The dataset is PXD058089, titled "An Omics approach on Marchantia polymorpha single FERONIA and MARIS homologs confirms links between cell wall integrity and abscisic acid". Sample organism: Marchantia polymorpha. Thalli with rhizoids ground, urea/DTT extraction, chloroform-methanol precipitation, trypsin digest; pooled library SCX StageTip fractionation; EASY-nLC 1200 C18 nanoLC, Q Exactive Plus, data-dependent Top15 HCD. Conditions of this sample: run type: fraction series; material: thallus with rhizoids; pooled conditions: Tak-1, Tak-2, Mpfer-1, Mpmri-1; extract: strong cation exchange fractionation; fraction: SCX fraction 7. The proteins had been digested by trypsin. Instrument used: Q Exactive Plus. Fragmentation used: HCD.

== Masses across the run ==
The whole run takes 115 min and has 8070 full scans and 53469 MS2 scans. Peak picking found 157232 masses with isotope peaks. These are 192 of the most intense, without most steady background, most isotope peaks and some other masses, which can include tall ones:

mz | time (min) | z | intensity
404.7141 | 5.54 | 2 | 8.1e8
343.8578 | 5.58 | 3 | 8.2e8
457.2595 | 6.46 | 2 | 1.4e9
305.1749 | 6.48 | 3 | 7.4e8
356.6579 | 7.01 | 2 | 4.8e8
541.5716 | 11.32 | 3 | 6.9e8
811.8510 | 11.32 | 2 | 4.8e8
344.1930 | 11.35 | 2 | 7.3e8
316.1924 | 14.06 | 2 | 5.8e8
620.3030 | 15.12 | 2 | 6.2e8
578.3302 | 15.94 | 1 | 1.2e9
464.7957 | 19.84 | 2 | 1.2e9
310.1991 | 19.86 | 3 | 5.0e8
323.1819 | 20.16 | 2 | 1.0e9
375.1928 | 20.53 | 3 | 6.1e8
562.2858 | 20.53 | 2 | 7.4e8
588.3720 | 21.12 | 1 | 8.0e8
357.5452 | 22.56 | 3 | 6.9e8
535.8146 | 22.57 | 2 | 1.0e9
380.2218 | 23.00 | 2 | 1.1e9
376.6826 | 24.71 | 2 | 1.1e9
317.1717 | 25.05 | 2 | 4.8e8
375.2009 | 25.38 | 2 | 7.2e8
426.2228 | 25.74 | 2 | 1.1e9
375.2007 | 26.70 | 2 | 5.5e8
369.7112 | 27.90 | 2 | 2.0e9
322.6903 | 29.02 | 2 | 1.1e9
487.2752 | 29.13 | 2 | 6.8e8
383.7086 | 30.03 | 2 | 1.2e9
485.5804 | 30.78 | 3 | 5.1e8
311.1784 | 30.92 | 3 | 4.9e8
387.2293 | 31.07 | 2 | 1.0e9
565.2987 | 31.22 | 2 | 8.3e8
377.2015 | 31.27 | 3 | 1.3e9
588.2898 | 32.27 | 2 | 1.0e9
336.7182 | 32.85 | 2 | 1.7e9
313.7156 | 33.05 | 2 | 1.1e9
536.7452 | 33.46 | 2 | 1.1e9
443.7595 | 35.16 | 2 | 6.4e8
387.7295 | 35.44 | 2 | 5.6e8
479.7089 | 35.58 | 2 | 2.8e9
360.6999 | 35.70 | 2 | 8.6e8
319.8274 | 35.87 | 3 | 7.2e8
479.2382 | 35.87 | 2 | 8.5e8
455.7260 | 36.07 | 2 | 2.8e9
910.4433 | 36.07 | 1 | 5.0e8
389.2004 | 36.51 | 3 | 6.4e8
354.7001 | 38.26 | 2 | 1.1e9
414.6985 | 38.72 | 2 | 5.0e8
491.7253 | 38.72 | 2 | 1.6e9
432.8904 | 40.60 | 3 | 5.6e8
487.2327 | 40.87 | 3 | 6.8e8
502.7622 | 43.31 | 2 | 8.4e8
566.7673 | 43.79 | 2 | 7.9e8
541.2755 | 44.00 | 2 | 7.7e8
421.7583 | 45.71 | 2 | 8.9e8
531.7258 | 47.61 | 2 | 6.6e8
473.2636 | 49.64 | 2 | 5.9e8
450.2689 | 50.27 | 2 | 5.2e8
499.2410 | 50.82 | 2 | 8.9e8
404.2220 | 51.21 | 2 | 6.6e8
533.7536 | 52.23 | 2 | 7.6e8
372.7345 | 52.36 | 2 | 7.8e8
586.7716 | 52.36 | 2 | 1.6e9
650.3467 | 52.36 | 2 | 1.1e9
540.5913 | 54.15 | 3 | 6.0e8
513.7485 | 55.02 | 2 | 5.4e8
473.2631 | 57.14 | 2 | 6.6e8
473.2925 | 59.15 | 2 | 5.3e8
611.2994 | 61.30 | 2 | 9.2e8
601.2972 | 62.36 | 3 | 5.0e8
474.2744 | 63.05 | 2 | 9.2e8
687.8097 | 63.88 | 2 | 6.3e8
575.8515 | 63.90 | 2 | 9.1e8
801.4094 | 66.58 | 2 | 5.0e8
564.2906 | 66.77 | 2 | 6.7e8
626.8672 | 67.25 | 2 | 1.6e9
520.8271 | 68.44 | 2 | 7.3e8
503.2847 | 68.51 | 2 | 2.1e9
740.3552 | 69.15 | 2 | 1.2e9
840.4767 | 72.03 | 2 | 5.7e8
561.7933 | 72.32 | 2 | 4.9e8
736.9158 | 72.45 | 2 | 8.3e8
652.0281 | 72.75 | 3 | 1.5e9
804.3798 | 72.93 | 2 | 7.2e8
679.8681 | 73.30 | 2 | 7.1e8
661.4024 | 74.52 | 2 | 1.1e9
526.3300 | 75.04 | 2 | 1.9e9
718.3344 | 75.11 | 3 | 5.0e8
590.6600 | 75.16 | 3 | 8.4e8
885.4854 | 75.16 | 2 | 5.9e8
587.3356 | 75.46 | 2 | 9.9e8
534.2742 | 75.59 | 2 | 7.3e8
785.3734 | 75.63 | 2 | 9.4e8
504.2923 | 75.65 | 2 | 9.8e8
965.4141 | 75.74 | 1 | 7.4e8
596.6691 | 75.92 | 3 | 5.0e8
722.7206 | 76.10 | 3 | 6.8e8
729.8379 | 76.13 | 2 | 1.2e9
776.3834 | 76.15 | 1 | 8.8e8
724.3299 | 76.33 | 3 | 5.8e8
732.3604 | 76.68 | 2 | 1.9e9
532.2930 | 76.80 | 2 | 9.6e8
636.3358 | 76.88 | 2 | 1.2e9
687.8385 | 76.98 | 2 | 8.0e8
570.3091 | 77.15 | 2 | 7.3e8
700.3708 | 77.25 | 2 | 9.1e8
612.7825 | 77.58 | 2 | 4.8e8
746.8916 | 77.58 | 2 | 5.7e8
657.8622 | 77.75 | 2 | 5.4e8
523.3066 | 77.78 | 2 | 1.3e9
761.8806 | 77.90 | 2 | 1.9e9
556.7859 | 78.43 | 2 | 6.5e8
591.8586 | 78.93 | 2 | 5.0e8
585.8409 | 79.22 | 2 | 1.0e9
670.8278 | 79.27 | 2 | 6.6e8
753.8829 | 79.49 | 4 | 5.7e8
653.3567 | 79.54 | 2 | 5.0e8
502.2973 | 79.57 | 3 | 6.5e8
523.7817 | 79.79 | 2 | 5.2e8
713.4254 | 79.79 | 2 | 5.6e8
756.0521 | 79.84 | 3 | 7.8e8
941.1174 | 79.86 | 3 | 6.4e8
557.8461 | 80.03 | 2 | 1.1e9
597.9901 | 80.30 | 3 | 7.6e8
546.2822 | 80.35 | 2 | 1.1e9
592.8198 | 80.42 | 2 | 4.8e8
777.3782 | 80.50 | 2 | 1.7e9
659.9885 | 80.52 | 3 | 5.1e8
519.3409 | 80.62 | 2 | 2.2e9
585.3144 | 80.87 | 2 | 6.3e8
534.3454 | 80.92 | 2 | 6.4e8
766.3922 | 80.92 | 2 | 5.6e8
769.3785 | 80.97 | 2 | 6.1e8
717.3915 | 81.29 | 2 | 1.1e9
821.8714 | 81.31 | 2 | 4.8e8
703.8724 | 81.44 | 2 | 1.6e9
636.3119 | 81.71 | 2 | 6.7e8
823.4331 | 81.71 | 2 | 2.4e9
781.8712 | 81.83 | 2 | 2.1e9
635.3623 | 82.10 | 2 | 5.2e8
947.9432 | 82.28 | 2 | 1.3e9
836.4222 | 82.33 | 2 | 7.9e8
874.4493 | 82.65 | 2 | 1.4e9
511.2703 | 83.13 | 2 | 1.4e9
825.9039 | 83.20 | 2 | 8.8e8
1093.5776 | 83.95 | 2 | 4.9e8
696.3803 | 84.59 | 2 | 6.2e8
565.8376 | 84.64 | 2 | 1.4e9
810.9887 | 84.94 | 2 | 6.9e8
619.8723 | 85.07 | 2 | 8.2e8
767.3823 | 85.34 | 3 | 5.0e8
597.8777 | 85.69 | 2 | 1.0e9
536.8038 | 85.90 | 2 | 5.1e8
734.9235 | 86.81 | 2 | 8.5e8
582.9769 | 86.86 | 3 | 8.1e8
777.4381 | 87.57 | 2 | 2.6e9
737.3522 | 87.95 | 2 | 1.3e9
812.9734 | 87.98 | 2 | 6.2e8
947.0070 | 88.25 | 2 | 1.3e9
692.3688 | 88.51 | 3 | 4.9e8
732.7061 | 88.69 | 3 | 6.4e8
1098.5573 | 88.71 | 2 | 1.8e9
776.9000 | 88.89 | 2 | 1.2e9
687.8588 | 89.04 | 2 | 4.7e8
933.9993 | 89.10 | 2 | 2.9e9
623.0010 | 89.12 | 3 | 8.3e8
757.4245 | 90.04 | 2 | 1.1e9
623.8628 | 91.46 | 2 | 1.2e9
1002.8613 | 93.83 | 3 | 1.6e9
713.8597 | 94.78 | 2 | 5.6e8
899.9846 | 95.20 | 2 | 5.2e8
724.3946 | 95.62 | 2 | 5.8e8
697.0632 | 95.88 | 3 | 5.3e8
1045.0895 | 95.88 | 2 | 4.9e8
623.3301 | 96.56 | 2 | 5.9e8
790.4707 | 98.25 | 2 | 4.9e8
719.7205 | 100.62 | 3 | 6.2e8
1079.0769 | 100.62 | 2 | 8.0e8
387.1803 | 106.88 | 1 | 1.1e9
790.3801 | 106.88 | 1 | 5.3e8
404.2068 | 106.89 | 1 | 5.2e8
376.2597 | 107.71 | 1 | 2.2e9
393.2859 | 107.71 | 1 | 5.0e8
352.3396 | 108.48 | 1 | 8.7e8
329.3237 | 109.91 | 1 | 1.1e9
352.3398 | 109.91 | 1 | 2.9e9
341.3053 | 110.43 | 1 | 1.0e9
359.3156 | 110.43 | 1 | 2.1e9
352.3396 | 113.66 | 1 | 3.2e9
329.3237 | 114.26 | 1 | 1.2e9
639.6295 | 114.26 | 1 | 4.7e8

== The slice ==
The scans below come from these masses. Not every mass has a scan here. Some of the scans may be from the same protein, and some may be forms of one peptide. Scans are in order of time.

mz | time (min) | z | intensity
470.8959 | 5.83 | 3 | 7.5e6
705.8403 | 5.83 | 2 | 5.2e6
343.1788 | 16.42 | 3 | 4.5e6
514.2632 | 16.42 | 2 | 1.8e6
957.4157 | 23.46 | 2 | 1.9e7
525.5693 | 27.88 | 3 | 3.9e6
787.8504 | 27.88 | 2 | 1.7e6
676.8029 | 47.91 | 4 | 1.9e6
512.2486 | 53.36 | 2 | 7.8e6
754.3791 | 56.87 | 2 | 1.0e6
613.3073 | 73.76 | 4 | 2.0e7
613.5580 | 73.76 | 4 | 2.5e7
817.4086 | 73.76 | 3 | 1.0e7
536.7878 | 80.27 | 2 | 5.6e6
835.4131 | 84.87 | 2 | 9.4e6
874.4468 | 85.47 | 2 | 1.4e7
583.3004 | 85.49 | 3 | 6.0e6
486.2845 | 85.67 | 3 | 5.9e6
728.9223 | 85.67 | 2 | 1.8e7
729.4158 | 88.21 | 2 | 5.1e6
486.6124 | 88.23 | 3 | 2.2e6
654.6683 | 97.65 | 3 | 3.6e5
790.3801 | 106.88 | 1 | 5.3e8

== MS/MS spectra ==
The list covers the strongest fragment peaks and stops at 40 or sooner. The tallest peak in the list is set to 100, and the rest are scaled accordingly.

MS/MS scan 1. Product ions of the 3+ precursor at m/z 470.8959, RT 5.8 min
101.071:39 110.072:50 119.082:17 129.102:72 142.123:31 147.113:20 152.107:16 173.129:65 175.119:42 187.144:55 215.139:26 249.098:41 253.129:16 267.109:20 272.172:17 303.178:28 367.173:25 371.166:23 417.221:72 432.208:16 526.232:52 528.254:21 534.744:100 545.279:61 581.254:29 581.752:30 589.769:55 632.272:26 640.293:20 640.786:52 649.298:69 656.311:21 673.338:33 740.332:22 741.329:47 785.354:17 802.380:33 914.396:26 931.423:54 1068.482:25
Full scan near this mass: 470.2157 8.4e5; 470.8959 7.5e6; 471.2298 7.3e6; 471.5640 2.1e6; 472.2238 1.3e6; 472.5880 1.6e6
First choice: LTQHEEQQNQR
ID confidence: firm
Lower-ranked matches: nothing close
Protein: DUF4005 domain-containing protein (Mp_3g23600, A0AAF6B415)
Peaks accounted for:
101.071 39 imm Q
110.072 50 imm H
119.082 17 unassigned
129.102 72 unassigned
142.123 31 unassigned
147.113 20 unassigned
152.107 16 unassigned
173.129 65 unassigned
175.119 42 y1
187.144 55 a2
215.139 26 b2
249.098 41 int HE-H2O
253.129 16 unassigned
267.109 20 int HE
272.172 17 unassigned
303.178 28 y2
367.173 25 int TQH
371.166 23 int QQN
417.221 72 y3
432.208 16 unassigned
526.232 52 y8-NH3^2
528.254 21 y4-NH3
534.744 100 y8^2
545.279 61 y4
581.254 29 unassigned
581.752 30 unassigned
589.769 55 y9-H2O^2
632.272 26 unassigned
640.293 20 y10-H2O^2
640.786 52 y10-NH3^2
649.298 69 y10^2
656.311 21 y5-NH3
673.338 33 y5
740.332 22 unassigned
741.329 47 unassigned
785.354 17 y6-NH3
802.380 33 y6
914.396 26 y7-NH3
931.423 54 y7
1068.482 25 y8

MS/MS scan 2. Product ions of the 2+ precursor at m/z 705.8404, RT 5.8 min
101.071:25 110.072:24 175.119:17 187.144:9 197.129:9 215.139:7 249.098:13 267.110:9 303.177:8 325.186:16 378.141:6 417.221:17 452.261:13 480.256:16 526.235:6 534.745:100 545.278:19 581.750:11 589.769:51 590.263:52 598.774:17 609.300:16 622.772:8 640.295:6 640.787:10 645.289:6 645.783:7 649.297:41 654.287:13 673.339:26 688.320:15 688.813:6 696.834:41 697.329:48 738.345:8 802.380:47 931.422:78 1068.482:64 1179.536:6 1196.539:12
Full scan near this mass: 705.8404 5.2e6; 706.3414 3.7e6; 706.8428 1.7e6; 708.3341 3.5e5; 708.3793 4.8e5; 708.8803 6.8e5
The same neutral mass as scan 1, at another charge and at about the same time. The peaks in common include scan 1's y3, y4, y5, y6, y7, y8, y8^2 and y10^2.
First choice: LTQHEEQQNQR
ID confidence: firm
Lower-ranked matches: nothing close
Protein: DUF4005 domain-containing protein (Mp_3g23600, A0AAF6B415)
Peaks accounted for:
101.071 25 imm Q
110.072 24 imm H
175.119 17 y1
187.144 9 a2
197.129 9 b2-H2O
215.139 7 b2
249.098 13 int HE-H2O
267.110 9 int HE
303.177 8 y2
325.186 16 b3-H2O
378.141 6 unassigned
417.221 17 y3
452.261 13 a4
480.256 16 b4
526.235 6 y8-NH3^2
534.745 100 y8^2
545.278 19 y4
581.750 11 unassigned
589.769 51 y9-H2O^2
590.263 52 y9-NH3^2
598.774 17 y9^2
609.300 16 b5
622.772 8 unassigned
640.295 6 y10-H2O^2
640.787 10 y10-NH3^2
645.289 6 unassigned
645.783 7 unassigned
649.297 41 y10^2
654.287 13 unassigned
673.339 26 y5
688.320 15 unassigned
688.813 6 unassigned
696.834 41 parent-H2O^2
697.329 48 parent-NH3^2
738.345 8 b6
802.380 47 y6
931.422 78 y7
1068.482 64 y8
1179.536 6 unassigned
1196.539 12 y9

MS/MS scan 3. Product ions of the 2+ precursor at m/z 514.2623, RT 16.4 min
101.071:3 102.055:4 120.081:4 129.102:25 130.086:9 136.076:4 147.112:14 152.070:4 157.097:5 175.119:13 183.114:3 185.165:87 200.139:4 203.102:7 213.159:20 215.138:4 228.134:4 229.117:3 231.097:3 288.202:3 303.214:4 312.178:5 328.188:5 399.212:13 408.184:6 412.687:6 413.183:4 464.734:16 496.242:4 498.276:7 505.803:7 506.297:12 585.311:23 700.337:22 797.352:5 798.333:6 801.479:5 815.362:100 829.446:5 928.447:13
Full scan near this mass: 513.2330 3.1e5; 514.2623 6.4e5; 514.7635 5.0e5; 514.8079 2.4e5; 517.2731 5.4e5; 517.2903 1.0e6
First choice: VIDDSVSHR
ID confidence: firm
Lower-ranked matches: nothing close
Protein: Uncharacterized protein (AXG93_1130s1400, A0A176VH37)
Peaks accounted for:
101.071 3 unassigned
102.055 4 unassigned
120.081 4 unassigned
129.102 25 unassigned
130.086 9 unassigned
136.076 4 unassigned
147.112 14 unassigned
152.070 4 unassigned
157.097 5 unassigned
175.119 13 y1
183.114 3 unassigned
185.165 87 a2
200.139 4 unassigned
203.102 7 unassigned
213.159 20 b2
215.138 4 unassigned
228.134 4 unassigned
229.117 3 int ID
231.097 3 unassigned
288.202 3 unassigned
303.214 4 unassigned
312.178 5 y2
328.188 5 b3
399.212 13 y3
408.184 6 y7^2
412.687 6 unassigned
413.183 4 unassigned
464.734 16 y8^2
496.242 4 unassigned
498.276 7 y4
505.803 7 unassigned
506.297 12 unassigned
585.311 23 y5
700.337 22 y6
797.352 5 y7-H2O
798.333 6 y7-NH3
801.479 5 unassigned
815.362 100 y7
829.446 5 unassigned
928.447 13 y8

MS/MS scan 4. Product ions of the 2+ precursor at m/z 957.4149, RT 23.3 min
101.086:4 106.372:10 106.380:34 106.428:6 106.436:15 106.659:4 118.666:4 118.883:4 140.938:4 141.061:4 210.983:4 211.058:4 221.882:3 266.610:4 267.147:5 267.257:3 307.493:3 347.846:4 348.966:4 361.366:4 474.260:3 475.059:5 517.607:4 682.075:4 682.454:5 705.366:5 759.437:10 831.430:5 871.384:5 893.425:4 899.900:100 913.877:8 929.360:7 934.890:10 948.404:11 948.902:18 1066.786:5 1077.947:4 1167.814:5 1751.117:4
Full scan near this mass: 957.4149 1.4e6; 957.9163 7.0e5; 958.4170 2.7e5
First choice: no peptide assigned

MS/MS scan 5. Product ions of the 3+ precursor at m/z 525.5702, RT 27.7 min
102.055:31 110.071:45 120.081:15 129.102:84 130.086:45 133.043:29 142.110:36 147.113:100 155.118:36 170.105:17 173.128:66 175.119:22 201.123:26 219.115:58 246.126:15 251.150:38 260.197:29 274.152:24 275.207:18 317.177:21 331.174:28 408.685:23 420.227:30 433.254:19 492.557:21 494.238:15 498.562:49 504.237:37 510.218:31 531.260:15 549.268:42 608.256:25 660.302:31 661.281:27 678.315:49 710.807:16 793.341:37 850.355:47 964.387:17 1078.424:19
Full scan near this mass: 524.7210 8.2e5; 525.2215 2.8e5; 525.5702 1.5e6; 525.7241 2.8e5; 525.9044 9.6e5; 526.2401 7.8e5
First choice: M[Oxidation]VLHNNGDEEC[Carbamidomethyl]LK
ID confidence: firm
Lower-ranked matches: nothing close
Protein: O-methyltransferase domain-containing protein (Mp_5g06850, A0AAF6BFQ5)
Peaks accounted for:
102.055 31 imm E
110.071 45 imm H
120.081 15 unassigned
129.102 84 y1-H2O
130.086 45 y1-NH3
133.043 29 imm C(cam)
142.110 36 unassigned
147.113 100 y1
155.118 36 unassigned
170.105 17 unassigned
173.128 66 unassigned
175.119 22 unassigned
201.123 26 unassigned
219.115 58 a2
246.126 15 unassigned
251.150 38 int LH
260.197 29 y2
274.152 24 unassigned
275.207 18 unassigned
317.177 21 unassigned
331.174 28 unassigned
408.685 23 unassigned
420.227 30 y3
433.254 19 b4-CH4SO
492.557 21 unassigned
494.238 15 unassigned
498.562 49 unassigned
504.237 37 parent-CH4SO^3
510.218 31 unassigned
531.260 15 y4-H2O
549.268 42 y4
608.256 25 y10^2
660.302 31 y5-H2O
661.281 27 y5-NH3
678.315 49 y5
710.807 16 unassigned
793.341 37 y6
850.355 47 y7
964.387 17 y8
1078.424 19 unassigned

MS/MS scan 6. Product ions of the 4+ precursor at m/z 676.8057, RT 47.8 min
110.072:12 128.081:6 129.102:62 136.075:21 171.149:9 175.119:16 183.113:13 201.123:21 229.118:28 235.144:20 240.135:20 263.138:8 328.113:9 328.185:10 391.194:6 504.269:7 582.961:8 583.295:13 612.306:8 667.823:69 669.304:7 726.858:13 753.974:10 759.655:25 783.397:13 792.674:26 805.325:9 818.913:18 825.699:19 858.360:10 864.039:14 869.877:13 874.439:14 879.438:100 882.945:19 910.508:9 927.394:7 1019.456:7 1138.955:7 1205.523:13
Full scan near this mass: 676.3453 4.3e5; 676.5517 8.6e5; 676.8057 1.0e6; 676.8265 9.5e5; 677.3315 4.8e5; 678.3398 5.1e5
First choice: LDVVGDNHDGPQNHGETLEEENER selected as M+1
ID confidence: good
Lower-ranked matches: nothing close
Protein: Sodium/hydrogen exchanger (Mp_1g19180, A0AAF6ART4)
Peaks accounted for:
110.072 12 imm H
128.081 6 unassigned
129.102 62 unassigned
136.075 21 unassigned
171.149 9 unassigned
175.119 16 y1
183.113 13 unassigned
201.123 21 a2
229.118 28 b2
235.144 20 unassigned
240.135 20 unassigned
263.138 8 unassigned
328.113 9 unassigned
328.185 10 b3
391.194 6 unassigned
504.269 7 unassigned
582.961 8 unassigned
583.295 13 unassigned
612.306 8 unassigned
667.823 69 unassigned
669.304 7 unassigned
726.858 13 unassigned
753.974 10 unassigned
759.655 25 y20^3
783.397 13 unassigned
792.674 26 y21^3
805.325 9 y6
818.913 18 unassigned
825.699 19 y22^3
858.360 10 unassigned
864.039 14 y23^3
869.877 13 y15^2
874.439 14 unassigned
879.438 100 unassigned
882.945 19 unassigned
910.508 9 unassigned
927.394 7 y16^2
1019.456 7 y8
1138.955 7 y20^2
1205.523 13 y10

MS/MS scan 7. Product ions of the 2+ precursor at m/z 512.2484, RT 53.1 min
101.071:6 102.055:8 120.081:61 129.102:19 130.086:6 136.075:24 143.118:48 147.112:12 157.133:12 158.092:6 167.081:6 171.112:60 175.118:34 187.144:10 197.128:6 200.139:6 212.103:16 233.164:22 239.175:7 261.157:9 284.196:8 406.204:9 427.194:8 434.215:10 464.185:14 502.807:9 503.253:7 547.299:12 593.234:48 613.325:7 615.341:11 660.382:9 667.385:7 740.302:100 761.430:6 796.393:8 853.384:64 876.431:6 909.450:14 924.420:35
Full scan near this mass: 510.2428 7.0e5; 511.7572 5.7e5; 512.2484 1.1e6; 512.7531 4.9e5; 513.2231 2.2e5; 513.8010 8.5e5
First choice: VALFEC[Carbamidomethyl]ER
ID confidence: firm
Lower-ranked matches: nothing close
Protein: Glutamine amidotransferase domain-containing protein (AXG93_1217s1570, A0A176VUY2)
Peaks accounted for:
101.071 6 unassigned
102.055 8 imm E
120.081 61 imm F
129.102 19 unassigned
130.086 6 unassigned
136.075 24 unassigned
143.118 48 a2
147.112 12 unassigned
157.133 12 unassigned
158.092 6 y1-NH3
167.081 6 unassigned
171.112 60 b2
175.118 34 y1
187.144 10 unassigned
197.128 6 unassigned
200.139 6 unassigned
212.103 16 unassigned
233.164 22 int LF-CO
239.175 7 unassigned
261.157 9 int LF
284.196 8 b3
406.204 9 unassigned
427.194 8 y6^2
434.215 10 unassigned
464.185 14 y3
502.807 9 unassigned
503.253 7 unassigned
547.299 12 unassigned
593.234 48 y4
613.325 7 unassigned
615.341 11 unassigned
660.382 9 unassigned
667.385 7 unassigned
740.302 100 y5
761.430 6 unassigned
796.393 8 unassigned
853.384 64 y6
876.431 6 unassigned
909.450 14 unassigned
924.420 35 y7

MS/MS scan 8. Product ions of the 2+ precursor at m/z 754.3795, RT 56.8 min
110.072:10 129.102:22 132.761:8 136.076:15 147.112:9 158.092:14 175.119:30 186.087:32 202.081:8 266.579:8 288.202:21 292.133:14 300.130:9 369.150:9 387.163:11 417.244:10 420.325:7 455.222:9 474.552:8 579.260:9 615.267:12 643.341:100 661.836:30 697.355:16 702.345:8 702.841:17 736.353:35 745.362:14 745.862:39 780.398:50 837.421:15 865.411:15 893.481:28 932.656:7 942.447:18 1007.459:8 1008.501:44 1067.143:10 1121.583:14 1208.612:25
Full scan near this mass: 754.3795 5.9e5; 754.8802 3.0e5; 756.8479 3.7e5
First choice: NANSLDLHPEELR
ID confidence: firm
Lower-ranked matches: nothing close
Protein: Uncharacterized protein (AXG93_1130s1400, A0A176VH37)
Peaks accounted for:
110.072 10 imm H
129.102 22 unassigned
132.761 8 unassigned
136.076 15 unassigned
147.112 9 unassigned
158.092 14 a2
175.119 30 y1
186.087 32 b2
202.081 8 int NS
266.579 8 unassigned
288.202 21 y2
292.133 14 unassigned
300.130 9 b3
369.150 9 b4-H2O
387.163 11 b4
417.244 10 y3
420.325 7 unassigned
455.222 9 unassigned
474.552 8 unassigned
579.260 9 unassigned
615.267 12 b6
643.341 100 y5
661.836 30 y11^2
697.355 16 y12^2
702.345 8 unassigned
702.841 17 unassigned
736.353 35 unassigned
745.362 14 parent-H2O^2
745.862 39 parent-NH3^2
780.398 50 y6
837.421 15 a8
865.411 15 b8
893.481 28 y7
932.656 7 unassigned
942.447 18 unassigned
1007.459 8 unassigned
1008.501 44 y8
1067.143 10 unassigned
1121.583 14 y9
1208.612 25 y10

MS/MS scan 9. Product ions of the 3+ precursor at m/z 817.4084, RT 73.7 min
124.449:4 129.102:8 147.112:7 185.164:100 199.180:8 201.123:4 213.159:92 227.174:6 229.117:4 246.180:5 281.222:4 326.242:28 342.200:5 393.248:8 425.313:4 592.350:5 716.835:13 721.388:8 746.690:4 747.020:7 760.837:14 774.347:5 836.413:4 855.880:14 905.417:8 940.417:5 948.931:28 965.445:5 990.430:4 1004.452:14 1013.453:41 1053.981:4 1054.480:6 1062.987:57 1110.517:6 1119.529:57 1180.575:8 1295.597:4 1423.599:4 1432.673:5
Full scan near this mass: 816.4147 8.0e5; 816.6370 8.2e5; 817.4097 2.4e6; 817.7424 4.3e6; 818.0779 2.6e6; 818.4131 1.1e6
First choice: VIIVESVYDHDSKEDEAQFVK
ID confidence: firm
Lower-ranked matches: nothing close
Protein: O-methyltransferase domain-containing protein (Mp_5g06850, A0AAF6BFQ5)
Peaks accounted for:
124.449 4 unassigned
129.102 8 y1-H2O
147.112 7 y1
185.164 100 a2
199.180 8 int II-CO
201.123 4 int VE-CO
213.159 92 b2
227.174 6 int II
229.117 4 int VE
246.180 5 y2
281.222 4 unassigned
326.242 28 b3
342.200 5 int IVE
393.248 8 y3
425.313 4 b4
592.350 5 y5
716.835 13 y12^2
721.388 8 y6
746.690 4 y19^3
747.020 7 y19^3 13C
760.837 14 unassigned
774.347 5 y13^2
836.413 4 y7
855.880 14 y14^2
905.417 8 y15^2
940.417 5 y16-NH3^2
948.931 28 y16^2
965.445 5 y8
990.430 4 unassigned
1004.452 14 y17-H2O^2
1013.453 41 y17^2
1053.981 4 y18-H2O^2
1054.480 6 y18-NH3^2
1062.987 57 y18^2
1110.517 6 y19-H2O^2
1119.529 57 y19^2
1180.575 8 y10
1295.597 4 y11
1423.599 4 unassigned
1432.673 5 y12

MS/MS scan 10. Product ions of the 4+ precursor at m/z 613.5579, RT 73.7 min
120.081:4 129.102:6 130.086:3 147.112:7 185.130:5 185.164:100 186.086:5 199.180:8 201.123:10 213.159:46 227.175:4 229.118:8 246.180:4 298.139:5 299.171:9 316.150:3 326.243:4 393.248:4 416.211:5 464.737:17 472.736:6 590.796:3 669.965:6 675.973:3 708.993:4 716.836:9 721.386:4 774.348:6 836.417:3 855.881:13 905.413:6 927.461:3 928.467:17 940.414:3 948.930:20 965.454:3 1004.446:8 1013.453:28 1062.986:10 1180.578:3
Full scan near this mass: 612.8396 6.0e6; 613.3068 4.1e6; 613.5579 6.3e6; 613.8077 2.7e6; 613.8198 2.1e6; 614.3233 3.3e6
First choice: VIIVESVYDHDSKEDEAQFVK selected as M+1
ID confidence: firm
Lower-ranked matches: nothing close
Protein: O-methyltransferase domain-containing protein (Mp_5g06850, A0AAF6BFQ5)
Peaks accounted for:
120.081 4 imm F
129.102 6 y1-H2O
130.086 3 y1-NH3
147.112 7 y1
185.130 5 unassigned
185.164 100 a2
186.086 5 unassigned
199.180 8 int II-CO
201.123 10 int VE-CO
213.159 46 b2
227.175 4 int II
229.118 8 int VE
246.180 4 y2
298.139 5 int VES-H2O
299.171 9 unassigned
316.150 3 int VES
326.243 4 b3
393.248 4 y3
416.211 5 unassigned
464.737 17 unassigned
472.736 6 unassigned
590.796 3 y10^2
669.965 6 unassigned
675.973 3 y17^3
708.993 4 y18^3
716.836 9 y12^2
721.386 4 y6
774.348 6 y13^2
836.417 3 y7
855.881 13 y14^2
905.413 6 y15^2
927.461 3 unassigned
928.467 17 unassigned
940.414 3 y16-NH3^2
948.930 20 y16^2
965.454 3 y8
1004.446 8 y17-H2O^2
1013.453 28 y17^2
1062.986 10 y18^2
1180.578 3 y10

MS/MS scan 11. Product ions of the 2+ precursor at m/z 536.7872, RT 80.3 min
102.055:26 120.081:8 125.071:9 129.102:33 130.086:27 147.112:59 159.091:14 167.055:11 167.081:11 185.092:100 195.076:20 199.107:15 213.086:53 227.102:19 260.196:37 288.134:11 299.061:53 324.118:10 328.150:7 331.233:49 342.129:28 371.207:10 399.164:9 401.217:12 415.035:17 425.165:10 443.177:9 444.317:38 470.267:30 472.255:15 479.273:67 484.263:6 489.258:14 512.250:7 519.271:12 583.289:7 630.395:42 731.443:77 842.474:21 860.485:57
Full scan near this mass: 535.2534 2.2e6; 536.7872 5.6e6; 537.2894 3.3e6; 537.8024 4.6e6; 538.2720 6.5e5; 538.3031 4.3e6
First choice: DPETWLALK
ID confidence: firm
Lower-ranked matches: nothing close
Protein: PABS domain-containing protein (AXG93_1847s1270, A0A176VIP8)
Peaks accounted for:
102.055 26 imm E
120.081 8 unassigned
125.071 9 unassigned
129.102 33 y1-H2O
130.086 27 y1-NH3
147.112 59 y1
159.091 14 imm W
167.055 11 unassigned
167.081 11 unassigned
185.092 100 a2
195.076 20 b2-H2O
199.107 15 int PE-CO
213.086 53 b2
227.102 19 int PE
260.196 37 y2
288.134 11 int TW
299.061 53 unassigned
324.118 10 b3-H2O
328.150 7 int PET
331.233 49 y3
342.129 28 b3
371.207 10 int WLA
399.164 9 unassigned
401.217 12 int TWL
415.035 17 unassigned
425.165 10 b4-H2O
443.177 9 b4
444.317 38 y4
470.267 30 y8-H2O^2
472.255 15 int TWLA
479.273 67 y8^2
484.263 6 unassigned
489.258 14 unassigned
512.250 7 unassigned
519.271 12 unassigned
583.289 7 unassigned
630.395 42 y5
731.443 77 y6
842.474 21 y7-H2O
860.485 57 y7

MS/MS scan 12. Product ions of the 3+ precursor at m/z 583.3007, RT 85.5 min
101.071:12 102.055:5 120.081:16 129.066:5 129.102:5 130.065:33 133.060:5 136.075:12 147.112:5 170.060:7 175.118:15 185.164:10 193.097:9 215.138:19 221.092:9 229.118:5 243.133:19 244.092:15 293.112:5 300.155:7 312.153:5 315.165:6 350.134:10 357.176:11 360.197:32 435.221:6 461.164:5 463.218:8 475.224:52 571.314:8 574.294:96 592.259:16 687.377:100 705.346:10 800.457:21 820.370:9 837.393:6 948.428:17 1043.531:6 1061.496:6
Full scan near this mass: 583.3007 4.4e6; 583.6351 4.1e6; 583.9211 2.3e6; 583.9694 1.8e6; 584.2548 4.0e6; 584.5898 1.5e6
First choice: LEGYEIDQILVDNAR
ID confidence: firm
Lower-ranked matches: nothing close
Protein: PABS domain-containing protein (AXG93_1847s1270, A0A176VIP8)
Peaks accounted for:
101.071 12 imm Q
102.055 5 imm E
120.081 16 unassigned
129.066 5 unassigned
129.102 5 unassigned
130.065 33 unassigned
133.060 5 unassigned
136.075 12 imm Y
147.112 5 unassigned
170.060 7 unassigned
175.118 15 y1
185.164 10 unassigned
193.097 9 int GY-CO
215.138 19 a2
221.092 9 int GY
229.118 5 int ID
243.133 19 b2
244.092 15 int DQ
293.112 5 int YE
300.155 7 b3
312.153 5 unassigned
315.165 6 unassigned
350.134 10 int EGY
357.176 11 int IDQ
360.197 32 y3
435.221 6 a4
461.164 5 unassigned
463.218 8 b4
475.224 52 y4
571.314 8 unassigned
574.294 96 y5
592.259 16 b5
687.377 100 y6
705.346 10 b6
800.457 21 y7
820.370 9 b7
837.393 6 unassigned
948.428 17 b8
1043.531 6 unassigned
1061.496 6 unassigned

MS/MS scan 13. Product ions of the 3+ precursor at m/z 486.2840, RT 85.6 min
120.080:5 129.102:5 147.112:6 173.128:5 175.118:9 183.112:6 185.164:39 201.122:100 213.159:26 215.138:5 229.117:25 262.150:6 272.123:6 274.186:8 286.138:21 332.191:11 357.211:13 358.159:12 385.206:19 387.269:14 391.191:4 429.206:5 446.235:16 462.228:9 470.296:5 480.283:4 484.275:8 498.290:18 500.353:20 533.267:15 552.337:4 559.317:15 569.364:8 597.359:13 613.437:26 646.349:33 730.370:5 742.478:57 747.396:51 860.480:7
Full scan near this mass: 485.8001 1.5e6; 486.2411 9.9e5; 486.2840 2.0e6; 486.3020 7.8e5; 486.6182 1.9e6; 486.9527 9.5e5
First choice: LVLGDVITSLNGQK
ID confidence: firm
Lower-ranked matches: nothing close
Protein: PDZ domain-containing protein (AXG93_4280s1190, A0A176WLN3)
Peaks accounted for:
120.080 5 unassigned
129.102 5 y1-H2O
147.112 6 y1
173.128 5 unassigned
175.118 9 unassigned
183.112 6 unassigned
185.164 39 a2
201.122 100 unassigned
213.159 26 b2
215.138 5 unassigned
229.117 25 unassigned
262.150 6 unassigned
272.123 6 int GDV
274.186 8 unassigned
286.138 21 int LGD
332.191 11 y3
357.211 13 unassigned
358.159 12 unassigned
385.206 19 int VLGD
387.269 14 unassigned
391.191 4 unassigned
429.206 5 y4-NH3
446.235 16 y4
462.228 9 unassigned
470.296 5 a5
480.283 4 y9^2
484.275 8 unassigned
498.290 18 b5
500.353 20 unassigned
533.267 15 unassigned
552.337 4 unassigned
559.317 15 y5
569.364 8 a6
597.359 13 b6
613.437 26 unassigned
646.349 33 y6
730.370 5 y7-NH3
742.478 57 unassigned
747.396 51 y7
860.480 7 y8

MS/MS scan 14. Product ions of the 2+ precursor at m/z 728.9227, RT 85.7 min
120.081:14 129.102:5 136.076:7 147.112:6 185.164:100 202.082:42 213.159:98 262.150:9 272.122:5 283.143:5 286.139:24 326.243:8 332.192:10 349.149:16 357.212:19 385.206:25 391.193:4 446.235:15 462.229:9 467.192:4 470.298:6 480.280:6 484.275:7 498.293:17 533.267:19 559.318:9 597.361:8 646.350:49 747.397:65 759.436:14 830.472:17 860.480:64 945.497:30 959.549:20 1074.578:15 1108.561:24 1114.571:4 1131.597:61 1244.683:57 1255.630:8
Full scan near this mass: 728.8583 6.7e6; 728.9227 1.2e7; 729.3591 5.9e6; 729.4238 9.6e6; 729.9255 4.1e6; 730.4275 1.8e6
Same neutral mass as scan 13, at another charge and at about the same time. The peaks in common include scan 13's y1, y3, y4, y5, y6, y7, y8 and y9^2.
First choice: LVLGDVITSLNGQK
ID confidence: firm
Lower-ranked matches: nothing close
Protein: PDZ domain-containing protein (AXG93_4280s1190, A0A176WLN3)
Peaks accounted for:
120.081 14 unassigned
129.102 5 y1-H2O
136.076 7 unassigned
147.112 6 y1
185.164 100 a2
202.082 42 unassigned
213.159 98 b2
262.150 9 unassigned
272.122 5 int GDV
283.143 5 unassigned
286.139 24 int LGD
326.243 8 b3
332.192 10 y3
349.149 16 unassigned
357.212 19 unassigned
385.206 25 int VLGD
391.193 4 unassigned
446.235 15 y4
462.229 9 unassigned
467.192 4 unassigned
470.298 6 a5
480.280 6 y9^2
484.275 7 unassigned
498.293 17 b5
533.267 19 unassigned
559.318 9 y5
597.361 8 b6
646.350 49 y6
747.397 65 y7
759.436 14 unassigned
830.472 17 unassigned
860.480 64 y8
945.497 30 unassigned
959.549 20 y9
1074.578 15 y10
1108.561 24 unassigned
1114.571 4 y11-NH3
1131.597 61 y11
1244.683 57 y12
1255.630 8 unassigned
Probable co-eluting peptide: SNFYDALLAAESR (2+, m/z 728.86): b2 202.082, y2 262.150, b3 349.149, y3 391.193, y4 462.229, y5 533.267, y7 759.436, y8 830.472, y9 945.497, y10 1108.561, y11 1255.630

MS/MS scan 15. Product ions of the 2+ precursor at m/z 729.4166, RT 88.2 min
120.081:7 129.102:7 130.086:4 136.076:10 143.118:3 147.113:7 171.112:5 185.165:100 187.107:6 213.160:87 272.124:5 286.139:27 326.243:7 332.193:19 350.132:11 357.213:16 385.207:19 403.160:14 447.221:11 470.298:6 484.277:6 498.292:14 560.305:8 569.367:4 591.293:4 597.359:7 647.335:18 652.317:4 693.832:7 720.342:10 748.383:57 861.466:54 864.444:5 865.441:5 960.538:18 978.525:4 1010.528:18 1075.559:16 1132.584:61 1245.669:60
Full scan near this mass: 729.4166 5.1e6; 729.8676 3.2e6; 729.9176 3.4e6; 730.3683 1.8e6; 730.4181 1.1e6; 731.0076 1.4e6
Relative to scan 14, the neutral mass is about 0.99 Da heavier. Recurring here: that scan's b2, b3, b5, b6, y1 and y3. Moved by the same mass: that scan's y4 to 447.221, y5 to 560.305, y6 to 647.335, y7 to 748.383, y8 to 861.466.
First choice: LVLGDVITSLN[Deamidated]GQK
ID confidence: firm
Lower-ranked matches: nothing close
Protein: PDZ domain-containing protein (AXG93_4280s1190, A0A176WLN3)
Peaks accounted for:
120.081 7 unassigned
129.102 7 y1-H2O
130.086 4 y1-NH3
136.076 10 unassigned
143.118 3 int LG-CO
147.113 7 y1
171.112 5 int LG
185.165 100 a2
187.107 6 unassigned
213.160 87 b2
272.124 5 int GDV
286.139 27 int LGD
326.243 7 b3
332.193 19 y3
350.132 11 unassigned
357.213 16 unassigned
385.207 19 int VLGD
403.160 14 unassigned
447.221 11 y4
470.298 6 a5
484.277 6 unassigned
498.292 14 b5
560.305 8 y5
569.367 4 a6
591.293 4 unassigned
597.359 7 b6
647.335 18 y6
652.317 4 unassigned
693.832 7 unassigned
720.342 10 unassigned
748.383 57 y7
861.466 54 y8
864.444 5 unassigned
865.441 5 unassigned
960.538 18 y9
978.525 4 unassigned
1010.528 18 unassigned
1075.559 16 y10
1132.584 61 y11
1245.669 60 y12

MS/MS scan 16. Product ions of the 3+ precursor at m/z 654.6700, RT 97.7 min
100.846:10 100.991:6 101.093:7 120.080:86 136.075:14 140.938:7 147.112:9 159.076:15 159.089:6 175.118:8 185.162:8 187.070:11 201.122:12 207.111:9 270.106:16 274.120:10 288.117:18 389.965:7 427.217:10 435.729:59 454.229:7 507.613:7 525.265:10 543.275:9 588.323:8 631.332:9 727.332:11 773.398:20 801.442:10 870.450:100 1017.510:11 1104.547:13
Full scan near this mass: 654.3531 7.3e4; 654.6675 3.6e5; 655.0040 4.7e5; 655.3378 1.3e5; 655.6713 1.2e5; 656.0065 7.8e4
First choice: DATLAAMALSFPGQLNWR
ID confidence: firm
Lower-ranked matches: nothing close
Protein: PABS domain-containing protein (AXG93_1847s1270, A0A176VIP8)
Peaks accounted for:
100.846 10 unassigned
100.991 6 unassigned
101.093 7 unassigned
120.080 86 imm F
136.075 14 unassigned
140.938 7 unassigned
147.112 9 unassigned
159.076 15 a2
159.089 6 imm W
175.118 8 y1
185.162 8 unassigned
187.070 11 b2
201.122 12 int LS
207.111 9 unassigned
270.106 16 b3-H2O
274.120 10 int AAM
288.117 18 b3
389.965 7 unassigned
427.217 10 y7-NH3^2
435.729 59 y7^2
454.229 7 b5-H2O
507.613 7 unassigned
525.265 10 b6-H2O
543.275 9 b6
588.323 8 y4
631.332 9 unassigned
727.332 11 b8-H2O
773.398 20 y6
801.442 10 unassigned
870.450 100 y7
1017.510 11 y8
1104.547 13 y9

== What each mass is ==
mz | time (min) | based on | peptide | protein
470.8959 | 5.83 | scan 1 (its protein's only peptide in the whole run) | LTQHEEQQNQR | DUF4005 domain-containing protein (A0AAF6B415) (rests on one peptide)
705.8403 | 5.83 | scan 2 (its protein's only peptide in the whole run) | LTQHEEQQNQR | DUF4005 domain-containing protein (A0AAF6B415) (rests on one peptide)
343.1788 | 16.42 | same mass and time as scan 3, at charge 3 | VIDDSVSHR | Uncharacterized protein (A0A176VH37)
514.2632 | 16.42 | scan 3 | VIDDSVSHR | Uncharacterized protein (A0A176VH37)
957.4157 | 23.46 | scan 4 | no label | -
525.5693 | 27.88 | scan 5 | M[Oxidation]VLHNNGDEEC[Carbamidomethyl]LK | O-methyltransferase domain-containing protein (A0AAF6BFQ5)
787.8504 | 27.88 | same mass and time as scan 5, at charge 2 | M[Oxidation]VLHNNGDEEC[Carbamidomethyl]LK | O-methyltransferase domain-containing protein (A0AAF6BFQ5)
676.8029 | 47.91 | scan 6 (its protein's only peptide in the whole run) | LDVVGDNHDGPQNHGETLEEENER selected as M+1 | Sodium/hydrogen exchanger (A0AAF6ART4) (rests on one peptide)
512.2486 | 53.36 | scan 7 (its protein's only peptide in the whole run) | VALFEC[Carbamidomethyl]ER | Glutamine amidotransferase domain-containing protein (A0A176VUY2) (rests on one peptide)
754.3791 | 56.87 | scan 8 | NANSLDLHPEELR | Uncharacterized protein (A0A176VH37)
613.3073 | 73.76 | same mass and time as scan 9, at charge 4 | VIIVESVYDHDSKEDEAQFVK | O-methyltransferase domain-containing protein (A0AAF6BFQ5)
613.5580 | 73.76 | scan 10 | VIIVESVYDHDSKEDEAQFVK selected as M+1 | O-methyltransferase domain-containing protein (A0AAF6BFQ5)
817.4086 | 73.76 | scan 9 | VIIVESVYDHDSKEDEAQFVK | O-methyltransferase domain-containing protein (A0AAF6BFQ5)
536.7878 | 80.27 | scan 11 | DPETWLALK | PABS domain-containing protein (A0A176VIP8)
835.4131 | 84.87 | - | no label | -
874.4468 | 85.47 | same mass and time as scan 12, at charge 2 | LEGYEIDQILVDNAR | PABS domain-containing protein (A0A176VIP8)
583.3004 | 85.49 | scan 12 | LEGYEIDQILVDNAR | PABS domain-containing protein (A0A176VIP8)
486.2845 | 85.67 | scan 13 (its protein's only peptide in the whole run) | LVLGDVITSLNGQK | PDZ domain-containing protein (A0A176WLN3) (rests on one peptide)
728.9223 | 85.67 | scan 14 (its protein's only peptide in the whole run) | LVLGDVITSLNGQK | PDZ domain-containing protein (A0A176WLN3) (rests on one peptide)
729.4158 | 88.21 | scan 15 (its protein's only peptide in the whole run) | LVLGDVITSLN[Deamidated]GQK | PDZ domain-containing protein (A0A176WLN3) (rests on one peptide)
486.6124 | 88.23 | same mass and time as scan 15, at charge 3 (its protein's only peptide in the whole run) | LVLGDVITSLN[Deamidated]GQK | PDZ domain-containing protein (A0A176WLN3) (rests on one peptide)
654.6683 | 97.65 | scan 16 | DATLAAMALSFPGQLNWR | PABS domain-containing protein (A0A176VIP8)
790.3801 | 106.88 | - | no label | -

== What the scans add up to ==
- Scans 3 and 8: 2 peptides of Uncharacterized protein (AXG93_1130s1400, A0A176VH37). These scans cover residues 463-475 and 841-849 of its 1019 residues.
- Scans 5, 9 and 10: 2 peptides of O-methyltransferase domain-containing protein (Mp_5g06850, A0AAF6BFQ5). These scans cover residues 264-276 and 292-312 of its 362 residues.
- Scans 11, 12 and 16: 3 peptides of PABS domain-containing protein (AXG93_1847s1270, A0A176VIP8). These scans cover residues 187-201, 256-264 and 306-323 of its 365 residues.